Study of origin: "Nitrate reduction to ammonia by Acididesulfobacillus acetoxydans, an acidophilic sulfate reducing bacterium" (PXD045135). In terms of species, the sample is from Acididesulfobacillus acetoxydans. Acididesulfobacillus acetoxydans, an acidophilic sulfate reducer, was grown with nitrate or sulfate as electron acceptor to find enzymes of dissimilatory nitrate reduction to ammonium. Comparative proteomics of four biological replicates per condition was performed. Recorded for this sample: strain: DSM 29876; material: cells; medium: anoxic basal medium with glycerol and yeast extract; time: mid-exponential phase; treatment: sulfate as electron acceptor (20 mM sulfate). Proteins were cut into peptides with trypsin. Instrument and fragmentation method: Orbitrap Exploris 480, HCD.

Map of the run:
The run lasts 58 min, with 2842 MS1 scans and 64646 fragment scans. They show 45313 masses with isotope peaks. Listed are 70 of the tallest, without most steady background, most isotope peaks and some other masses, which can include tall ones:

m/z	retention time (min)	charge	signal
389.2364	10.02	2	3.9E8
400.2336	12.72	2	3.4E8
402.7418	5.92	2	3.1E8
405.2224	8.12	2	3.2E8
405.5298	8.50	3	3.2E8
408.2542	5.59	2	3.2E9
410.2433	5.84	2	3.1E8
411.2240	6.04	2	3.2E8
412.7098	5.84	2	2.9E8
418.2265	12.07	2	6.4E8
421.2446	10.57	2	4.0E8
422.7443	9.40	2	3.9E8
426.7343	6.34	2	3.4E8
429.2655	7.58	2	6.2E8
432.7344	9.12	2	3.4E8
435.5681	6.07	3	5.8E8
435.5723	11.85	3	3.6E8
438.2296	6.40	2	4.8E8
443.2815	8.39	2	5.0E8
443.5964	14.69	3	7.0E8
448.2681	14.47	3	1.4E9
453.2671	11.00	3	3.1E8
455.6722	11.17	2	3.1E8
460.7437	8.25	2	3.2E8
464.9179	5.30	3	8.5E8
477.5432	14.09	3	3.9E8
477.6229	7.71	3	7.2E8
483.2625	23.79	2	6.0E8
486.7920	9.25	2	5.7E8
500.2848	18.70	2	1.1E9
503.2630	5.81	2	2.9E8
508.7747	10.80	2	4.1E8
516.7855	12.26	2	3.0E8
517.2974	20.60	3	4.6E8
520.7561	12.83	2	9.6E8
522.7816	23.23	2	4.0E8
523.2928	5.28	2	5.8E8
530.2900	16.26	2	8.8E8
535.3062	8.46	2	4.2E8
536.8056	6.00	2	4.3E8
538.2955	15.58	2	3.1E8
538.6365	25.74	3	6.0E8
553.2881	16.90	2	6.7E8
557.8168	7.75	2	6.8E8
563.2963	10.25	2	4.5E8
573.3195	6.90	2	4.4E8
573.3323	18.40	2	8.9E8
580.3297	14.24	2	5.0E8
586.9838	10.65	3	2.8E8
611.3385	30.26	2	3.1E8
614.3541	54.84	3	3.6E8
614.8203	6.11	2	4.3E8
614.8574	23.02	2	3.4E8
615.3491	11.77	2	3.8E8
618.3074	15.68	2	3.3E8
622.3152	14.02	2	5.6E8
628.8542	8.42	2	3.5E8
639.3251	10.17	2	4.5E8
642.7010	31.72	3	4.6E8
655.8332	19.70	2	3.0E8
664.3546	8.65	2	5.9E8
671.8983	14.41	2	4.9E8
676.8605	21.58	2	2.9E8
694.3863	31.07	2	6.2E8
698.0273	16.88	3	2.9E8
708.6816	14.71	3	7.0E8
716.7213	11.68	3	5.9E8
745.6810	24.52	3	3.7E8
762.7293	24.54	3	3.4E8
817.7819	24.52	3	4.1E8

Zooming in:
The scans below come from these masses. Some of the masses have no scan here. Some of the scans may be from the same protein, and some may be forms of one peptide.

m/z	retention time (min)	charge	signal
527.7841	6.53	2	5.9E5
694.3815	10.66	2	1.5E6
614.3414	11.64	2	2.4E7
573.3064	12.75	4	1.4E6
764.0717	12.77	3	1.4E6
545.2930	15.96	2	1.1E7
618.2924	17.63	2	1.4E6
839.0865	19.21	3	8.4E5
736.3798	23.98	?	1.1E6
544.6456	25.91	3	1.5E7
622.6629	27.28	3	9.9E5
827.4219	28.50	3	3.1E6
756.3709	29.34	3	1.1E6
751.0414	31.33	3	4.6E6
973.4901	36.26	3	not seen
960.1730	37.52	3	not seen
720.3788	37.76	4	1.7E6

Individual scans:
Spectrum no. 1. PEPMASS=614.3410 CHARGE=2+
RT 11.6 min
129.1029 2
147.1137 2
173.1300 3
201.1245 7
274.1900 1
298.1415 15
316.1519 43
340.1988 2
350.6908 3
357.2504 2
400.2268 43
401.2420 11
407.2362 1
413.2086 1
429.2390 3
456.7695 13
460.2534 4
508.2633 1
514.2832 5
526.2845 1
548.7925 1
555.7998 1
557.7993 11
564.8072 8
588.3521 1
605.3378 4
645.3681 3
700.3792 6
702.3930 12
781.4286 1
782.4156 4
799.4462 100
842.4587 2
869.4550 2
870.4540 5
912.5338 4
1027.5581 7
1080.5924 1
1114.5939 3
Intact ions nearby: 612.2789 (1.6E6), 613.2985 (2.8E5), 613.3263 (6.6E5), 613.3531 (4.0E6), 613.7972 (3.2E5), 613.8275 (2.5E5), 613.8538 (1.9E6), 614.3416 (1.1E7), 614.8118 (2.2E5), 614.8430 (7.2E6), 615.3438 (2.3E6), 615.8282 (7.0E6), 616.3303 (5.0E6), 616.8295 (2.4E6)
Best candidate: LSDLPGGKGERV
Posterior probability: 0.99
Fragment assignments: 799.4462 y8, 316.1519 b3, 400.2268 y8++, 298.1415 b3-H2O, 456.7695 y9++, 702.3930 y7, 401.2420 a4, 557.7993 y11++, 201.1245 b2, 1027.5581 y10, 514.2832 y10++, 605.3378 prec-H2O++, 460.2534 y4, 912.5338 y9, 782.4156 y8-NH3, 429.2390 b4, 173.1300 a2, 645.3681 y6, 1114.5939 y11, 340.1988 internal PGGK, 413.2086 internal SDLP, 274.1900 y2, 548.7925 y11-H2O++, 588.3521 y5, 555.7998 b11++, 781.4286 y8-H2O, 526.2845 b5

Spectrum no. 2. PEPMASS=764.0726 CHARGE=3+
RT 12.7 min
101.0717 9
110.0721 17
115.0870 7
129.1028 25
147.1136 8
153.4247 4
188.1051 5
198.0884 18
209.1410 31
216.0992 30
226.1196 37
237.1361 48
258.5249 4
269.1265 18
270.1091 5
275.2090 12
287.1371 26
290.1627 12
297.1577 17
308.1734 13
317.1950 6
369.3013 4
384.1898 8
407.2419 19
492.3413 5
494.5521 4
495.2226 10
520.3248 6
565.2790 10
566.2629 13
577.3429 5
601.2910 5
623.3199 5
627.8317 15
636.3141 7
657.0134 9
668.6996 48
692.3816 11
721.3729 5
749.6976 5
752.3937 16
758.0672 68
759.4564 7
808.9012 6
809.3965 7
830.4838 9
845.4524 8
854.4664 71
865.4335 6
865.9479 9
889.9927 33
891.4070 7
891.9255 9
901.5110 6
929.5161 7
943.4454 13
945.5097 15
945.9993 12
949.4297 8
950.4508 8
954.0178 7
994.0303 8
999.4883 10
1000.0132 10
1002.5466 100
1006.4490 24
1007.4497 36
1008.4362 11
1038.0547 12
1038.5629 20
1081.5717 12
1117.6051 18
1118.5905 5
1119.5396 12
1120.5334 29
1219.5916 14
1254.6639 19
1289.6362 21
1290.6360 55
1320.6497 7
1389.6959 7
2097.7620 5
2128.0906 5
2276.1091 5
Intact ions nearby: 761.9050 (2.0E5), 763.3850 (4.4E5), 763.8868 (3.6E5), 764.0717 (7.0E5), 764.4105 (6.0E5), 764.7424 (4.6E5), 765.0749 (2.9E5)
Best candidate: QSAPQAPVEKHDTAAWANIKK
Posterior probability: 0.99
Fragment assignments: 1002.5466 y18++, 854.4664 y15++, 758.0672 prec-H2O+++, 668.6996 y18+++, 226.1196 internal PQ, 889.9927 y16++, 216.0992 b2, 287.1371 b3, 129.1028 y1-H2O, 1038.5629 y19++ M+1, 407.2419 y7-NH3++, 1254.6639 y11, 269.1265 b3-H2O, 198.0884 b2-H2O, 1117.6051 y10, 297.1577 internal APQ, 110.0721 imm(H), 627.8317 y11++, 945.5097 y17-NH3++, 566.2629 b6-NH3, 943.4454 b18-NH3++, 1038.0547 y19++, 275.2090 y2, 1081.5717 y20++, 999.4883 b19-H2O++, 565.2790 b6-H2O, 495.2226 b5-NH3, 830.4838 y7, 101.0717 a1, 384.1898 b4, 845.4524 y15-H2O++, 994.0303 y18-NH3++, 147.1136 y1, 636.3141 b12-NH3++, 954.0178 y17++, 759.4564 y6, 1389.6959 b13, 270.1091 b3-NH3, 188.1051 a2
Probably mixed in: HVAVIGGGNSAMDAAR (2+, m/z 763.38): 237.1361 b2, 308.1734 b3, 317.1950 y3, 520.3248 b5, 1006.4490 y11, 1289.6362 y14

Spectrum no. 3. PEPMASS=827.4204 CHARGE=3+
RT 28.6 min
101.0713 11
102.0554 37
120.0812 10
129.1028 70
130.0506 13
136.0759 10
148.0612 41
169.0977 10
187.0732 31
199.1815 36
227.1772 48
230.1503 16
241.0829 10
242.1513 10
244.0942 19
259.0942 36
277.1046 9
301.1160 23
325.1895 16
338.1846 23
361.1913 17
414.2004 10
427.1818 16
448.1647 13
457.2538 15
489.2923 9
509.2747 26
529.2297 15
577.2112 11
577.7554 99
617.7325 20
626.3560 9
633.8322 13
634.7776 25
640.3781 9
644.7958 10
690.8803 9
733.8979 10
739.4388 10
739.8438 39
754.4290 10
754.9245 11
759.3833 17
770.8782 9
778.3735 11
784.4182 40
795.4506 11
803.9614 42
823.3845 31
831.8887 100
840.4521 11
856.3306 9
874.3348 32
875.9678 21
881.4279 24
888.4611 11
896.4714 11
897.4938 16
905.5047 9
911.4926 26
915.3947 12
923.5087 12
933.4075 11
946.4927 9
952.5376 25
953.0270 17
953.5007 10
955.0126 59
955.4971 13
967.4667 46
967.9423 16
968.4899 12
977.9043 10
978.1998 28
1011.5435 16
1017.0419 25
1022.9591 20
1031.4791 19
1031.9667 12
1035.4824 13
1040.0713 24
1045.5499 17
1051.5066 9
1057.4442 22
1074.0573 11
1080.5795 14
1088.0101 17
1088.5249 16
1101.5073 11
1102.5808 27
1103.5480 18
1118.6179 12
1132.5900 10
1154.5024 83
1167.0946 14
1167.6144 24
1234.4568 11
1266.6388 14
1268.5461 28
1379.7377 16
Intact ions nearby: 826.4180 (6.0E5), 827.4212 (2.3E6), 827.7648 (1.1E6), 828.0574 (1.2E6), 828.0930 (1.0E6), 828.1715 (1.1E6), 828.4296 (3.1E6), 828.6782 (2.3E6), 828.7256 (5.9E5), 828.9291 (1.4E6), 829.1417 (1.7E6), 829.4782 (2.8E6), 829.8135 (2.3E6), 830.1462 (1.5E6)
Best candidate: TKMKPYFALGELKVPAEEGGGEE
Posterior probability: 0.99
Fragment assignments: 803.9614 b14++, 148.0612 y1, 102.0554 imm(E), 259.0942 y2-H2O, 874.3348 y9, 1102.5808 b21++, 1017.0419 b18++, 952.5376 b17++, 301.1160 internal EGGG, 244.0942 internal EGG, 1045.5499 b19++, 361.1913 b3, 1379.7377 b12, 230.1503 b2, 427.1818 internal PAEE, 1080.5795 b9, 1167.0946 b22++, 1266.6388 b11, 448.1647 y5, 633.8322 b11++, 130.0506 y1-H2O, 1074.0573 b20++, 896.4714 b7, 795.4506 b14-NH3++, 754.9245 b13++ M+1, 577.2112 y6, 1101.5073 y11, 754.4290 b13++, 242.1513 internal ALG, 136.0759 imm(Y), 120.0812 imm(F), 277.1046 y2, 1051.5066 y20-H2O++, 489.2923 b4, 856.3306 y9-H2O

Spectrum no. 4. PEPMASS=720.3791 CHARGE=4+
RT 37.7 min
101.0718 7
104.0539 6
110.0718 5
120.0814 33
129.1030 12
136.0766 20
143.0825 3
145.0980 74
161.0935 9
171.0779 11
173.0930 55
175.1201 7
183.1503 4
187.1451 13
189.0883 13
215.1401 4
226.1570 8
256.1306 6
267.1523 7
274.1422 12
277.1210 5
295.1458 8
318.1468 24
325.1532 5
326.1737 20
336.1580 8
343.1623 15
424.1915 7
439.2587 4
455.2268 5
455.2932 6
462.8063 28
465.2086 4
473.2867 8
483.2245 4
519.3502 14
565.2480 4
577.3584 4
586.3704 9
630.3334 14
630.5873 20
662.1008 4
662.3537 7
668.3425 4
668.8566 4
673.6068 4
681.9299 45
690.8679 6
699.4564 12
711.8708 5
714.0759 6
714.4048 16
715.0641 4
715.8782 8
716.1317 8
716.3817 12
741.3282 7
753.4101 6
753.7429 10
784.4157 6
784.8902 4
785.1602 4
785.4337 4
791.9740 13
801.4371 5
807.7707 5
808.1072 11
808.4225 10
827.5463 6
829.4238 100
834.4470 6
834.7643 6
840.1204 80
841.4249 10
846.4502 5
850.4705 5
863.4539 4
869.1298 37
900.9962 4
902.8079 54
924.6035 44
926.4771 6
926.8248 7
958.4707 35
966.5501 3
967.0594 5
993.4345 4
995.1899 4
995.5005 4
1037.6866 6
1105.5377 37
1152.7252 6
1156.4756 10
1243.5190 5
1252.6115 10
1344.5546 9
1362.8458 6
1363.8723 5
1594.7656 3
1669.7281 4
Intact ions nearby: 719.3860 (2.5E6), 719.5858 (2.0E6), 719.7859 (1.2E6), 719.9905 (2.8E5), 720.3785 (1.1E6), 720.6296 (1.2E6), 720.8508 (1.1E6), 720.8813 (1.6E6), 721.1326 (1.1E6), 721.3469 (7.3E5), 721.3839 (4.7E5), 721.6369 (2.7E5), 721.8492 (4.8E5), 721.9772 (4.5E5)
Best candidate: TATSPYGRDESMGYPLDLPKLLAQVR
Posterior probability: 0.99
Fragment assignments: 840.1204 y22+++, 145.0980 a2, 173.0930 b2, 902.8079 y24+++, 681.9299 y12++, 924.6035 y8, 869.1298 y23+++, 462.8063 y8++, 318.1468 internal PYG, 326.1737 internal PLD, 136.0766 imm(Y), 343.1623 b4-H2O, 519.3502 y9++, 791.9740 y14++, 274.1422 b3, 699.4564 y6, 716.3817 prec-NH3++++ M+1, 808.1072 y21+++ M+1, 753.7429 y20+++ M+1, 586.3704 y5, 715.8782 prec-H2O++++, 716.1317 prec-NH3++++, 473.2867 y4, 226.1570 internal PK, 175.1201 y1, 101.0718 imm(Q), 1362.8458 y12, 753.4101 y20+++, 256.1306 b3-H2O, 926.4771 y25+++, 1152.7252 y10, 1037.6866 y9, 827.5463 y7, 104.0539 imm(M), 807.7707 y21+++, 439.2587 internal PLDL
Probably mixed in: STFFEPEELWR (2+, m/z 720.85): 189.0883 b2, 336.1580 b3, 483.2245 b4, 829.4238 y6, 958.4707 y7, 1105.5377 y8, 1252.6115 y9

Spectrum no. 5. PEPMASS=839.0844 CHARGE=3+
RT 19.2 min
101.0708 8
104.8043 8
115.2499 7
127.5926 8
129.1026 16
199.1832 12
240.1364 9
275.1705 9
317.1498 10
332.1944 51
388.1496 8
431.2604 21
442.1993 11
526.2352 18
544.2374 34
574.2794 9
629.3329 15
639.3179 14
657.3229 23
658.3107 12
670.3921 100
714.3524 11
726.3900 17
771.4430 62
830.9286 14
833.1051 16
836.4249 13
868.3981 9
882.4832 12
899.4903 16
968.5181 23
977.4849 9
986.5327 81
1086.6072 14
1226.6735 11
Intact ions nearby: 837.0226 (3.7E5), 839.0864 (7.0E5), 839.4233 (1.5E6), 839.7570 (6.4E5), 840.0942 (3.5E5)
Best candidate: GGDSAGVLGGAGGGGTTGTVSQTPAAVGAGK
Posterior probability: 0.90
Fragment assignments: 670.3921 y8, 986.5327 y11, 771.4430 y9, 332.1944 y4, 544.2374 b7, 657.3229 b8, 968.5181 y11-H2O, 431.2604 y5, 526.2352 b7-H2O, 129.1026 y1-H2O, 899.4903 y10, 629.3329 a8, 639.3179 b8-H2O, 882.4832 y10-NH3, 714.3524 b9, 317.1498 internal SQT, 977.4849 y24-H2O++, 240.1364 internal PAA, 275.1705 y3, 388.1496 b5, 101.0708 imm(Q)

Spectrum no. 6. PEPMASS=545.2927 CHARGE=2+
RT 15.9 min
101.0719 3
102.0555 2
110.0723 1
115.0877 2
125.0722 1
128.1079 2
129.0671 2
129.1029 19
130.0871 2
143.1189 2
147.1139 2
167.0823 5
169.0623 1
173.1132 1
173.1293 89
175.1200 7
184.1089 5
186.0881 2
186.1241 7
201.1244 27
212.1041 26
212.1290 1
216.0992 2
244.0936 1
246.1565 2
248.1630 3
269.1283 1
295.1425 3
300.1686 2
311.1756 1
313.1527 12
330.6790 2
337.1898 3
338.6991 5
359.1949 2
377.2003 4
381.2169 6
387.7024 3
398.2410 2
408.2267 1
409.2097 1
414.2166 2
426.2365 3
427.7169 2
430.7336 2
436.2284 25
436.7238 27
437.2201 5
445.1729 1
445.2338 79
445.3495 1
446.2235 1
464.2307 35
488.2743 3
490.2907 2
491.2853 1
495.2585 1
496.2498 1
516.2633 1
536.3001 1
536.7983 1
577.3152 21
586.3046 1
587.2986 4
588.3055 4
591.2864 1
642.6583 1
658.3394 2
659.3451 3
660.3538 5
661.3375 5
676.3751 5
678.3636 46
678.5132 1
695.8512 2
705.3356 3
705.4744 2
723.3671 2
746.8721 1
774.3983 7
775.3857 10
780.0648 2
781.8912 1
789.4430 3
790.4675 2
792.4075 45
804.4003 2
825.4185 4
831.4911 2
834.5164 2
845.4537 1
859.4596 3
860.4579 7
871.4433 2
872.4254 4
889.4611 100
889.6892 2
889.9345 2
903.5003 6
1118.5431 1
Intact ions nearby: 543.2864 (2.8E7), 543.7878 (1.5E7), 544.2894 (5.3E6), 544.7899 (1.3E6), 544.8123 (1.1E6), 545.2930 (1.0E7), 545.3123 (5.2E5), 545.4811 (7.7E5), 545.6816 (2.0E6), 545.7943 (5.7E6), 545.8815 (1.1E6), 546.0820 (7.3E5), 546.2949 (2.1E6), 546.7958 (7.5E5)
Best candidate: TVPNTLSMAR
Posterior probability: 0.99
Fragment assignments: 889.4611 y8, 173.1293 a2, 445.2338 y8++, 678.3636 y6, 792.4075 y7, 464.2307 y4, 436.7238 y8-NH3++, 201.1244 b2, 212.1041 internal PN, 436.2284 y8-H2O++, 577.3152 y5, 313.1527 internal PNT, 775.3857 y7-NH3, 774.3983 y7-H2O, 175.1200 y1, 184.1089 internal PN-CO, 661.3375 y6-NH3, 660.3538 y6-H2O, 872.4254 y8-NH3, 377.2003 y3, 387.7024 y7-H2O++, 295.1425 internal PNT-H2O, 426.2365 internal PNTL, 246.1565 y2, 330.6790 y6-H2O++, 216.0992 internal NT, 871.4433 y8-H2O, 446.2235 y4-H2O, 311.1756 internal VPN, 495.2585 b5-H2O

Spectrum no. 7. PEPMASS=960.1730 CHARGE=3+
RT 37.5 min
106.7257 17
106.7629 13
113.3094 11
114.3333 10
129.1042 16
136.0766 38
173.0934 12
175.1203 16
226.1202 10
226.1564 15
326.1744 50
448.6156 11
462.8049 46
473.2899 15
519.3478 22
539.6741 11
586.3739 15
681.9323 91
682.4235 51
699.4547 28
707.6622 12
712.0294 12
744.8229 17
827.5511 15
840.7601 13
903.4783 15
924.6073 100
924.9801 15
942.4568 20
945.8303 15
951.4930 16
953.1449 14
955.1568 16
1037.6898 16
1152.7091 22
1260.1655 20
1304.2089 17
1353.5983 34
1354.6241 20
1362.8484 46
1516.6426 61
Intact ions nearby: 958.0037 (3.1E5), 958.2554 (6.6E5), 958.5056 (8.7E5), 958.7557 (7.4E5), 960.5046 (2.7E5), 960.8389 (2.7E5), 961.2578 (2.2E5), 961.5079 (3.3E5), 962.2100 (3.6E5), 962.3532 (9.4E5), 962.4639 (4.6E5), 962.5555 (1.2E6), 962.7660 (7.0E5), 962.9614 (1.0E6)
The same neutral mass as scan 4, in a different charge state and at about the same time. The peaks in common include that scan's y7, y8, y8++, y9, y9++, y10, y12 and y12++.
Best candidate: TATSPYGRDESMGYPLDLPKLLAQVR
Posterior probability: 0.90
Fragment assignments: 924.6073 y8, 681.9323 y12++, 1516.6426 b14, 682.4235 y6-NH3, 326.1744 internal PLD, 462.8049 y8++, 1362.8484 y12, 136.0766 imm(Y), 1353.5983 b13, 699.4547 y6, 519.3478 y9++, 1152.7091 y10, 1037.6898 y9, 175.1203 y1, 473.2899 y4, 586.3739 y5, 827.5511 y7, 226.1564 internal PK, 173.0934 b2

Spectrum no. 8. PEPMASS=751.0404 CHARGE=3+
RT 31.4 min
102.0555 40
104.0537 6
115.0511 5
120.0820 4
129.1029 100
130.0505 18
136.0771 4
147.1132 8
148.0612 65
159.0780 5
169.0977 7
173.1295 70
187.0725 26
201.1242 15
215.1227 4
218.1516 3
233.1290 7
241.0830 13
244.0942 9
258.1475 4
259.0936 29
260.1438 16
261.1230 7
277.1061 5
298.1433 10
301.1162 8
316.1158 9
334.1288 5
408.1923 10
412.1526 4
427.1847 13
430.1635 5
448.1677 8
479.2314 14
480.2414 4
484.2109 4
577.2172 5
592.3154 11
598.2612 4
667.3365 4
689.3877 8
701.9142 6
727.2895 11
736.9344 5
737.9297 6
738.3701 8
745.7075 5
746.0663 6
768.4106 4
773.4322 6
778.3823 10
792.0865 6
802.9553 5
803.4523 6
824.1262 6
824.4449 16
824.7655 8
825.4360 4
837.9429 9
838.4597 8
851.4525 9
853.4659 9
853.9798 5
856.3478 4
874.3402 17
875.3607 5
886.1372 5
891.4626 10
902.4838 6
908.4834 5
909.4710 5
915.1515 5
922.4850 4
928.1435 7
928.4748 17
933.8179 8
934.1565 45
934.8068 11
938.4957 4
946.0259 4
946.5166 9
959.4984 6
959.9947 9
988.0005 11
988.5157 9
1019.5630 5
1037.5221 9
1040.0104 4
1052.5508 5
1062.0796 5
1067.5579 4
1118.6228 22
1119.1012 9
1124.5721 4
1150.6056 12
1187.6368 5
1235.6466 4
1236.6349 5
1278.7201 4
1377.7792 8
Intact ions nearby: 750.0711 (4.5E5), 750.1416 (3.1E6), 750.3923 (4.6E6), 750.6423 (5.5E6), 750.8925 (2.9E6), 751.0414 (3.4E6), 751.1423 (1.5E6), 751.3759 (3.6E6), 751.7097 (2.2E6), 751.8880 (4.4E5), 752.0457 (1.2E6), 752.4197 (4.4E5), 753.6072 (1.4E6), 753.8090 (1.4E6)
Against scan 3, the neutral mass is about 229.14 Da lighter. Recurring here: scan 3's y1, y2, y5, y6 and y9. Shifted by that mass, divided by the ion's charge: that scan's b7 to 667.3365 (b5 here), b9 to 851.4525 (b7 here), b11 to 1037.5221 (b9 here), b12 to 1150.6056 (b10 here), b14++ to 689.3877 (b12++ here).
Best candidate: MKPYFALGELKVPAEEGGGEE
Posterior probability: 0.99
Fragment assignments: 148.0612 y1, 102.0555 imm(E), 259.0936 y2-H2O, 130.0505 y1-H2O, 874.3402 y9, 260.1438 b2, 479.2314 internal PYFA, 427.1847 internal PAEE, 1150.6056 b10, 592.3154 internal PYFAL, 988.0005 b19++, 298.1433 internal PAE, 891.4626 b8-NH3, 408.1923 internal PYF, 1037.5221 b9, 959.9947 b18++ M+1, 316.1158 y3-H2O, 851.4525 b7, 837.9429 b15++, 244.0942 internal EGG, 1377.7792 b12, 301.1162 internal EGGG, 689.3877 b12++, 448.1677 y5, 738.3701 b6, 737.9297 b13++, 902.4838 b16++, 104.0537 imm(M), 773.4322 b14++, 959.4984 b18++, 1052.5508 b20++, 430.1635 y5-H2O, 908.4834 b8, 577.2172 y6, 277.1061 y2, 334.1288 y3, 922.4850 b17-NH3++, 856.3478 y9-H2O, 136.0771 imm(Y), 484.2109 internal PAEEG, 120.0820 imm(F), 667.3365 b5, 1278.7201 b11

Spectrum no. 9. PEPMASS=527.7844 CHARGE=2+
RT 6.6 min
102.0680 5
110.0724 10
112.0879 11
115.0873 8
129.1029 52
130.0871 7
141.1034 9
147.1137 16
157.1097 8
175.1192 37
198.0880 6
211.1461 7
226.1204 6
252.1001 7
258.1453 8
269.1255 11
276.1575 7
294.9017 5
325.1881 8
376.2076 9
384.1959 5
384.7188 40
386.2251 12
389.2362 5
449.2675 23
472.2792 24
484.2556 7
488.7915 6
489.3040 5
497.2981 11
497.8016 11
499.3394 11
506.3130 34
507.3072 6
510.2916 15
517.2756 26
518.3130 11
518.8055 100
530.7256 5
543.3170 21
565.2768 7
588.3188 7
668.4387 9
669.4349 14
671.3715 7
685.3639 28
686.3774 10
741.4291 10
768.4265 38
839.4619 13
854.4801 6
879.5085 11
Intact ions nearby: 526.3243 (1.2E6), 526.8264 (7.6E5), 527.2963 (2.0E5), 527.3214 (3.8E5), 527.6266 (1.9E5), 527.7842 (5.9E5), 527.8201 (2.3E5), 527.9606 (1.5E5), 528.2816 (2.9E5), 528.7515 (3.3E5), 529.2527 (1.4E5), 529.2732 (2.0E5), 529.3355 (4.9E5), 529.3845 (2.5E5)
Best candidate: QSAPQAPVEK
Posterior probability: 0.99
Fragment assignments: 129.1029 y1-H2O, 384.7188 y7++, 768.4265 y7, 472.2792 y4, 543.3170 y5, 147.1137 y1, 839.4619 y8, 269.1255 b3-H2O, 376.2076 y7-NH3++, 258.1453 y2-H2O, 130.0871 y1-NH3, 565.2768 b6-H2O, 671.3715 y6, 276.1575 y2, 198.0880 b2-H2O

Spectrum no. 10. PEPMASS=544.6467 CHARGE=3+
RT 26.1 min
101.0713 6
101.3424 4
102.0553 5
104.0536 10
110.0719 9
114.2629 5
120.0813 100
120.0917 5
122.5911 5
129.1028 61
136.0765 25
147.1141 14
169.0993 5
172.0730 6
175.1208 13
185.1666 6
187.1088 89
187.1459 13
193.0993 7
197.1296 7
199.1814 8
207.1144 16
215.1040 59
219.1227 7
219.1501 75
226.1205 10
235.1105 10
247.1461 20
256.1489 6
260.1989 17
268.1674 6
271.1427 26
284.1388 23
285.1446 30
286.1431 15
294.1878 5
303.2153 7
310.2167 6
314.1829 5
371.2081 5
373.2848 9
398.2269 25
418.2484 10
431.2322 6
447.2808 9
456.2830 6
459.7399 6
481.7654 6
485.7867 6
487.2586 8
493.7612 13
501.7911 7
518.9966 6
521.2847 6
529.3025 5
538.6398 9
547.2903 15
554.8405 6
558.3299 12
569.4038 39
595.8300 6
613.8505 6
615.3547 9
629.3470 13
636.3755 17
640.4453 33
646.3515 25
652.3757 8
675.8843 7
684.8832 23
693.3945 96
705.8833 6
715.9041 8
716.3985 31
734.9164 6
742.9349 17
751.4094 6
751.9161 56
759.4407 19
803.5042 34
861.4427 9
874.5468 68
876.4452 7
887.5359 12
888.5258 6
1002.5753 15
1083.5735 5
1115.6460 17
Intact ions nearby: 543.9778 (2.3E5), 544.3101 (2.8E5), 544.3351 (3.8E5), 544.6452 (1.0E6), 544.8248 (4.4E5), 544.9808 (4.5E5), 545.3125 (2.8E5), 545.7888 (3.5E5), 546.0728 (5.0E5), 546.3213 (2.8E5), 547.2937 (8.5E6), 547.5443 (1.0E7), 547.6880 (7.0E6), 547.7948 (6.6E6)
Best candidate: FVNGVLDKLVEDRK
Posterior probability: 0.99
Fragment assignments: 120.0813 imm(F), 693.3945 y12++, 219.1501 a2, 129.1028 y1-H2O, 271.1427 internal VNG, 646.3515 y5, 684.8832 y12-NH3++, 247.1461 b2, 759.4407 y6, 742.9349 y13++, 636.3755 y11++, 1115.6460 y9, 1002.5753 y8, 547.2903 y4, 147.1141 y1, 558.3299 y9++, 887.5359 y7, 418.2484 y3, 538.6398 prec-H2O+++, 303.2153 y2, 501.7911 y8++, 456.2830 internal VLDK, 102.0553 imm(E)
Probably mixed in: DVAYAPVILK (2+, m/z 544.83): 215.1040 b2, 260.1989 y2, 286.1431 b3, 373.2848 y3, 569.4038 y5, 640.4453 y6, 803.5042 y7, 874.5468 y8

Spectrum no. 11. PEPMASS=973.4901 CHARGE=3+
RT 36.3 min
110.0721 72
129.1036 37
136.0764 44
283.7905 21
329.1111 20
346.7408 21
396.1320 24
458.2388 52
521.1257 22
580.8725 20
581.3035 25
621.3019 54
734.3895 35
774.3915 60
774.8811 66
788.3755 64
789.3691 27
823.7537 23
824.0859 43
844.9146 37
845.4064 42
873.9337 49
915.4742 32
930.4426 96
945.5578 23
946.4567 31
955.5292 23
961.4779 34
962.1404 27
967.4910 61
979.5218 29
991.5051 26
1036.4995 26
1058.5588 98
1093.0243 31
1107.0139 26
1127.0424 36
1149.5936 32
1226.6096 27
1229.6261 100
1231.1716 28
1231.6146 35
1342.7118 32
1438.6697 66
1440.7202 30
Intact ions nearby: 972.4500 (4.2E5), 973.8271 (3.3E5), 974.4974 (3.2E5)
Best candidate: YGLDWRELAGYNHLGNPNLIYPGER with an M+1 precursor
Posterior probability: 0.90
Fragment assignments: 1229.6261 y11, 1058.5588 y9, 930.4426 b16++, 110.0721 imm(H), 1438.6697 b12, 788.3755 b13++, 967.4910 prec-NH3+++, 621.3019 y5, 458.2388 y4, 136.0764 imm(Y), 844.9146 b14++, 734.3895 y6, 1342.7118 y12, 1226.6096 y21-NH3++

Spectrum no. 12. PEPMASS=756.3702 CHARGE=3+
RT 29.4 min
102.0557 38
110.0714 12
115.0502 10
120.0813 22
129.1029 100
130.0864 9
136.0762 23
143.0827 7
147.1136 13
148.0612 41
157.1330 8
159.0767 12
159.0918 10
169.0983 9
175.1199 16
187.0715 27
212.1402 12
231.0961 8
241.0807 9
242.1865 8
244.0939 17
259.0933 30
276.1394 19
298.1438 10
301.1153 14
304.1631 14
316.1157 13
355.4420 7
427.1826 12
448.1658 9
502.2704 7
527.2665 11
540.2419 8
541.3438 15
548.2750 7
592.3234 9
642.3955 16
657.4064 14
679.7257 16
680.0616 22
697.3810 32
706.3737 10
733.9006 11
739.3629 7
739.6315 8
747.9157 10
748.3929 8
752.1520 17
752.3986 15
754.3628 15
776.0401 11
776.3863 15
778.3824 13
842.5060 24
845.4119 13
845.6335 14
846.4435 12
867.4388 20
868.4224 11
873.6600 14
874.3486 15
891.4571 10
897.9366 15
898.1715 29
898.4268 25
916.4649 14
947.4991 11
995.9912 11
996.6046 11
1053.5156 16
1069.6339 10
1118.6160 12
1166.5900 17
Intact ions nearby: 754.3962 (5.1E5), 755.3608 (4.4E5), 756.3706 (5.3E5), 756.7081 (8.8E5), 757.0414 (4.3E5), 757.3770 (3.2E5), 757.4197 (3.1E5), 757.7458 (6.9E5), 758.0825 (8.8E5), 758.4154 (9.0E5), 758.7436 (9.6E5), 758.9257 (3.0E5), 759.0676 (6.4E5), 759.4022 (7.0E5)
Relative to scan 8, the neutral mass is about 15.99 Da heavier. The peaks in common include scan 8's y1, y5 and y9. Moved by the same mass: that scan's b2 to 276.1394, b6 to 754.3628, b7 to 867.4388, b9 to 1053.5156, b10 to 1166.5900.
Best candidate: M[+15.9949]KPYFALGELKVPAEEGGGEE
Posterior probability: 0.90
Fragment assignments: 148.0612 y1, 102.0557 imm(E), 697.3810 b12++, 259.0933 y2-H2O, 136.0762 imm(Y), 120.0813 imm(F), 867.4388 b7, 276.1394 b2, 1166.5900 b10, 244.0939 internal EGG, 1053.5156 b9, 754.3628 b6, 874.3486 y9, 301.1153 internal EGGG, 316.1157 y3-H2O, 427.1826 internal PAEE, 212.1402 b2-CH4SO, 527.2665 b9++, 995.9912 b19++, 298.1438 internal PAE, 448.1658 y5

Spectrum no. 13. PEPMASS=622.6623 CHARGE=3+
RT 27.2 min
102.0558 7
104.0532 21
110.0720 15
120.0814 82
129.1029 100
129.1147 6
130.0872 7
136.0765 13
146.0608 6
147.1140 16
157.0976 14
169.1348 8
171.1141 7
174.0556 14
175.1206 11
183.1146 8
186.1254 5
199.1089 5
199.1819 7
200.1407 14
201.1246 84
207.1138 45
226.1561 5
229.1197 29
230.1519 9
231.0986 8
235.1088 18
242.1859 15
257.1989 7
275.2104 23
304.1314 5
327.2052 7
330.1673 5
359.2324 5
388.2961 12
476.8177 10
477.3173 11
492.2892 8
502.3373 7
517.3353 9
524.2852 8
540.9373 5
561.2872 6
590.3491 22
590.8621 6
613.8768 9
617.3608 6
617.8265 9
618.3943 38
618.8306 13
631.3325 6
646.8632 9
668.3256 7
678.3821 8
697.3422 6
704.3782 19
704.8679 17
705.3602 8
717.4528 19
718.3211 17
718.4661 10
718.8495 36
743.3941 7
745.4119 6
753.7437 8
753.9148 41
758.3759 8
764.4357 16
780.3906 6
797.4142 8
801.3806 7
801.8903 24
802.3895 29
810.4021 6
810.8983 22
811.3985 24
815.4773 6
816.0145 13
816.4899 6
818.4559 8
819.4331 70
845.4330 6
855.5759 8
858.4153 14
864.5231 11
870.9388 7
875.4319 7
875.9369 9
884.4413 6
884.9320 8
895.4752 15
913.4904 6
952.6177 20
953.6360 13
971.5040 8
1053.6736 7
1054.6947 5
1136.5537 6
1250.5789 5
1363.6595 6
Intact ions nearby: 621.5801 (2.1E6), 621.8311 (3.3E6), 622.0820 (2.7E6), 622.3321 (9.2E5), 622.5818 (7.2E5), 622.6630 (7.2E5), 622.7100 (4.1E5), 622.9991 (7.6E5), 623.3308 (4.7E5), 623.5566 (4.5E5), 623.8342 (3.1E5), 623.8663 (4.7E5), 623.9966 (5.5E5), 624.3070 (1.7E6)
Best candidate: DLMVDRQIMFDNLKK
Posterior probability: 0.99
Fragment assignments: 129.1029 y1-H2O, 201.1246 a2, 120.0814 imm(F), 819.4331 y13++, 753.9148 y12++, 229.1197 b2, 275.2104 y2, 104.0532 imm(M), 704.3782 y11++, 764.4357 y6, 147.1140 y1, 895.4752 y7, 858.4153 b7, 388.2961 y3, 646.8632 y10++, 971.5040 b8, 130.0872 y1-NH3, 257.1989 y2-H2O, 502.3373 y4, 129.1147 imm(R), 617.3608 y5

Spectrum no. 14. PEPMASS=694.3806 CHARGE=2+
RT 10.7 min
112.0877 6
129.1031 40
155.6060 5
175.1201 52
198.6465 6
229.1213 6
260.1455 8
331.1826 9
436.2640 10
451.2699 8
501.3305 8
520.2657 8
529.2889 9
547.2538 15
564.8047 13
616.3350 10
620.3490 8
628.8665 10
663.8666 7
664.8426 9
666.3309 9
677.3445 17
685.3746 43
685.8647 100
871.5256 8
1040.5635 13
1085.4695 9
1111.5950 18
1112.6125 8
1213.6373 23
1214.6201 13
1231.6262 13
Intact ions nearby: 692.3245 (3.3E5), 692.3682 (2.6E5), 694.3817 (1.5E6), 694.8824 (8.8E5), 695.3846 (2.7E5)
Best candidate: MKAGEQIEGLRR
Posterior probability: 0.99
Fragment assignments: 685.8647 prec-NH3++, 175.1201 y1, 685.3746 prec-H2O++, 1213.6373 b11, 1111.5950 y10-NH3, 1040.5635 y9-NH3, 564.8047 y10++, 436.2640 y7++, 628.8665 y11++, 529.2889 y9++, 331.1826 b3, 260.1455 b2, 871.5256 y7, 501.3305 y4, 620.3490 y11-NH3++, 520.2657 b10-H2O++, 112.0877 imm(R-NH3)

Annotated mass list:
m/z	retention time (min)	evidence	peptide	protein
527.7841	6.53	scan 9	QSAPQAPVEK	DUF3787 domain-containing protein (A0A8S0WMB6)
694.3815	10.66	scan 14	MKAGEQIEGLRR	hisG
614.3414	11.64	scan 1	LSDLPGGKGERV	hisG
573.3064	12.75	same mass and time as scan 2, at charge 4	QSAPQAPVEKHDTAAWANIKK	DUF3787 domain-containing protein (A0A8S0WMB6)
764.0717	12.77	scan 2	QSAPQAPVEKHDTAAWANIKK	DUF3787 domain-containing protein (A0A8S0WMB6)
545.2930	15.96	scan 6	TVPNTLSMAR	Sporulation and spore germination (A0A8S0WKP5)
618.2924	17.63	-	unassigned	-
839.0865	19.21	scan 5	GGDSAGVLGGAGGGGTTGTVSQTPAAVGAGK	Sporulation and spore germination (A0A8S0WKP5)
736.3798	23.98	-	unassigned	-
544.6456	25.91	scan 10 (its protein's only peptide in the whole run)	FVNGVLDKLVEDRK	nusB (rests on one peptide)
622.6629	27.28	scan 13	DLMVDRQIMFDNLKK	succinate dehydrogenase (A0A8S0WZ93)
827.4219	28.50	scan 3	TKMKPYFALGELKVPAEEGGGEE	Ketoisovalerate oxidoreductase subunit VorA (A0A8S0XAK0)
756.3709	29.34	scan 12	M[+15.9949]KPYFALGELKVPAEEGGGEE	Ketoisovalerate oxidoreductase subunit VorA (A0A8S0XAK0)
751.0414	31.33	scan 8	MKPYFALGELKVPAEEGGGEE	Ketoisovalerate oxidoreductase subunit VorA (A0A8S0XAK0)
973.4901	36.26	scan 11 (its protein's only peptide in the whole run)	YGLDWRELAGYNHLGNPNLIYPGER with an M+1 precursor	LysM domain protein (A0A8S0W3P5) (rests on one peptide)
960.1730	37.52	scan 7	TATSPYGRDESMGYPLDLPKLLAQVR	Ketoisovalerate oxidoreductase subunit VorA (A0A8S0XAK0)
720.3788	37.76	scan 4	TATSPYGRDESMGYPLDLPKLLAQVR	Ketoisovalerate oxidoreductase subunit VorA (A0A8S0XAK0)

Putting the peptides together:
- Scans 1 and 14: 2 peptides of ATP phosphoribosyltransferase (hisG, A0A8S0X069). These scans cover residues 1-12 and 242-253 of its 253 residues.
- Scans 2 and 9: 2 peptides of DUF3787 domain-containing protein (DEACI_1097, A0A8S0WMB6). These scans cover residues 8-28 of its 55 residues.
- Scans 3, 4, 7, 8 and 12: 3 peptides of Ketoisovalerate oxidoreductase subunit VorA (DEACI_0622, A0A8S0XAK0). These scans cover residues 142-167 and 229-251 of its 251 residues.
- Scans 5 and 6: 2 peptides of Sporulation and spore germination (DEACI_0140, A0A8S0WKP5). These scans cover residues 41-71 and 91-100 of its 307 residues.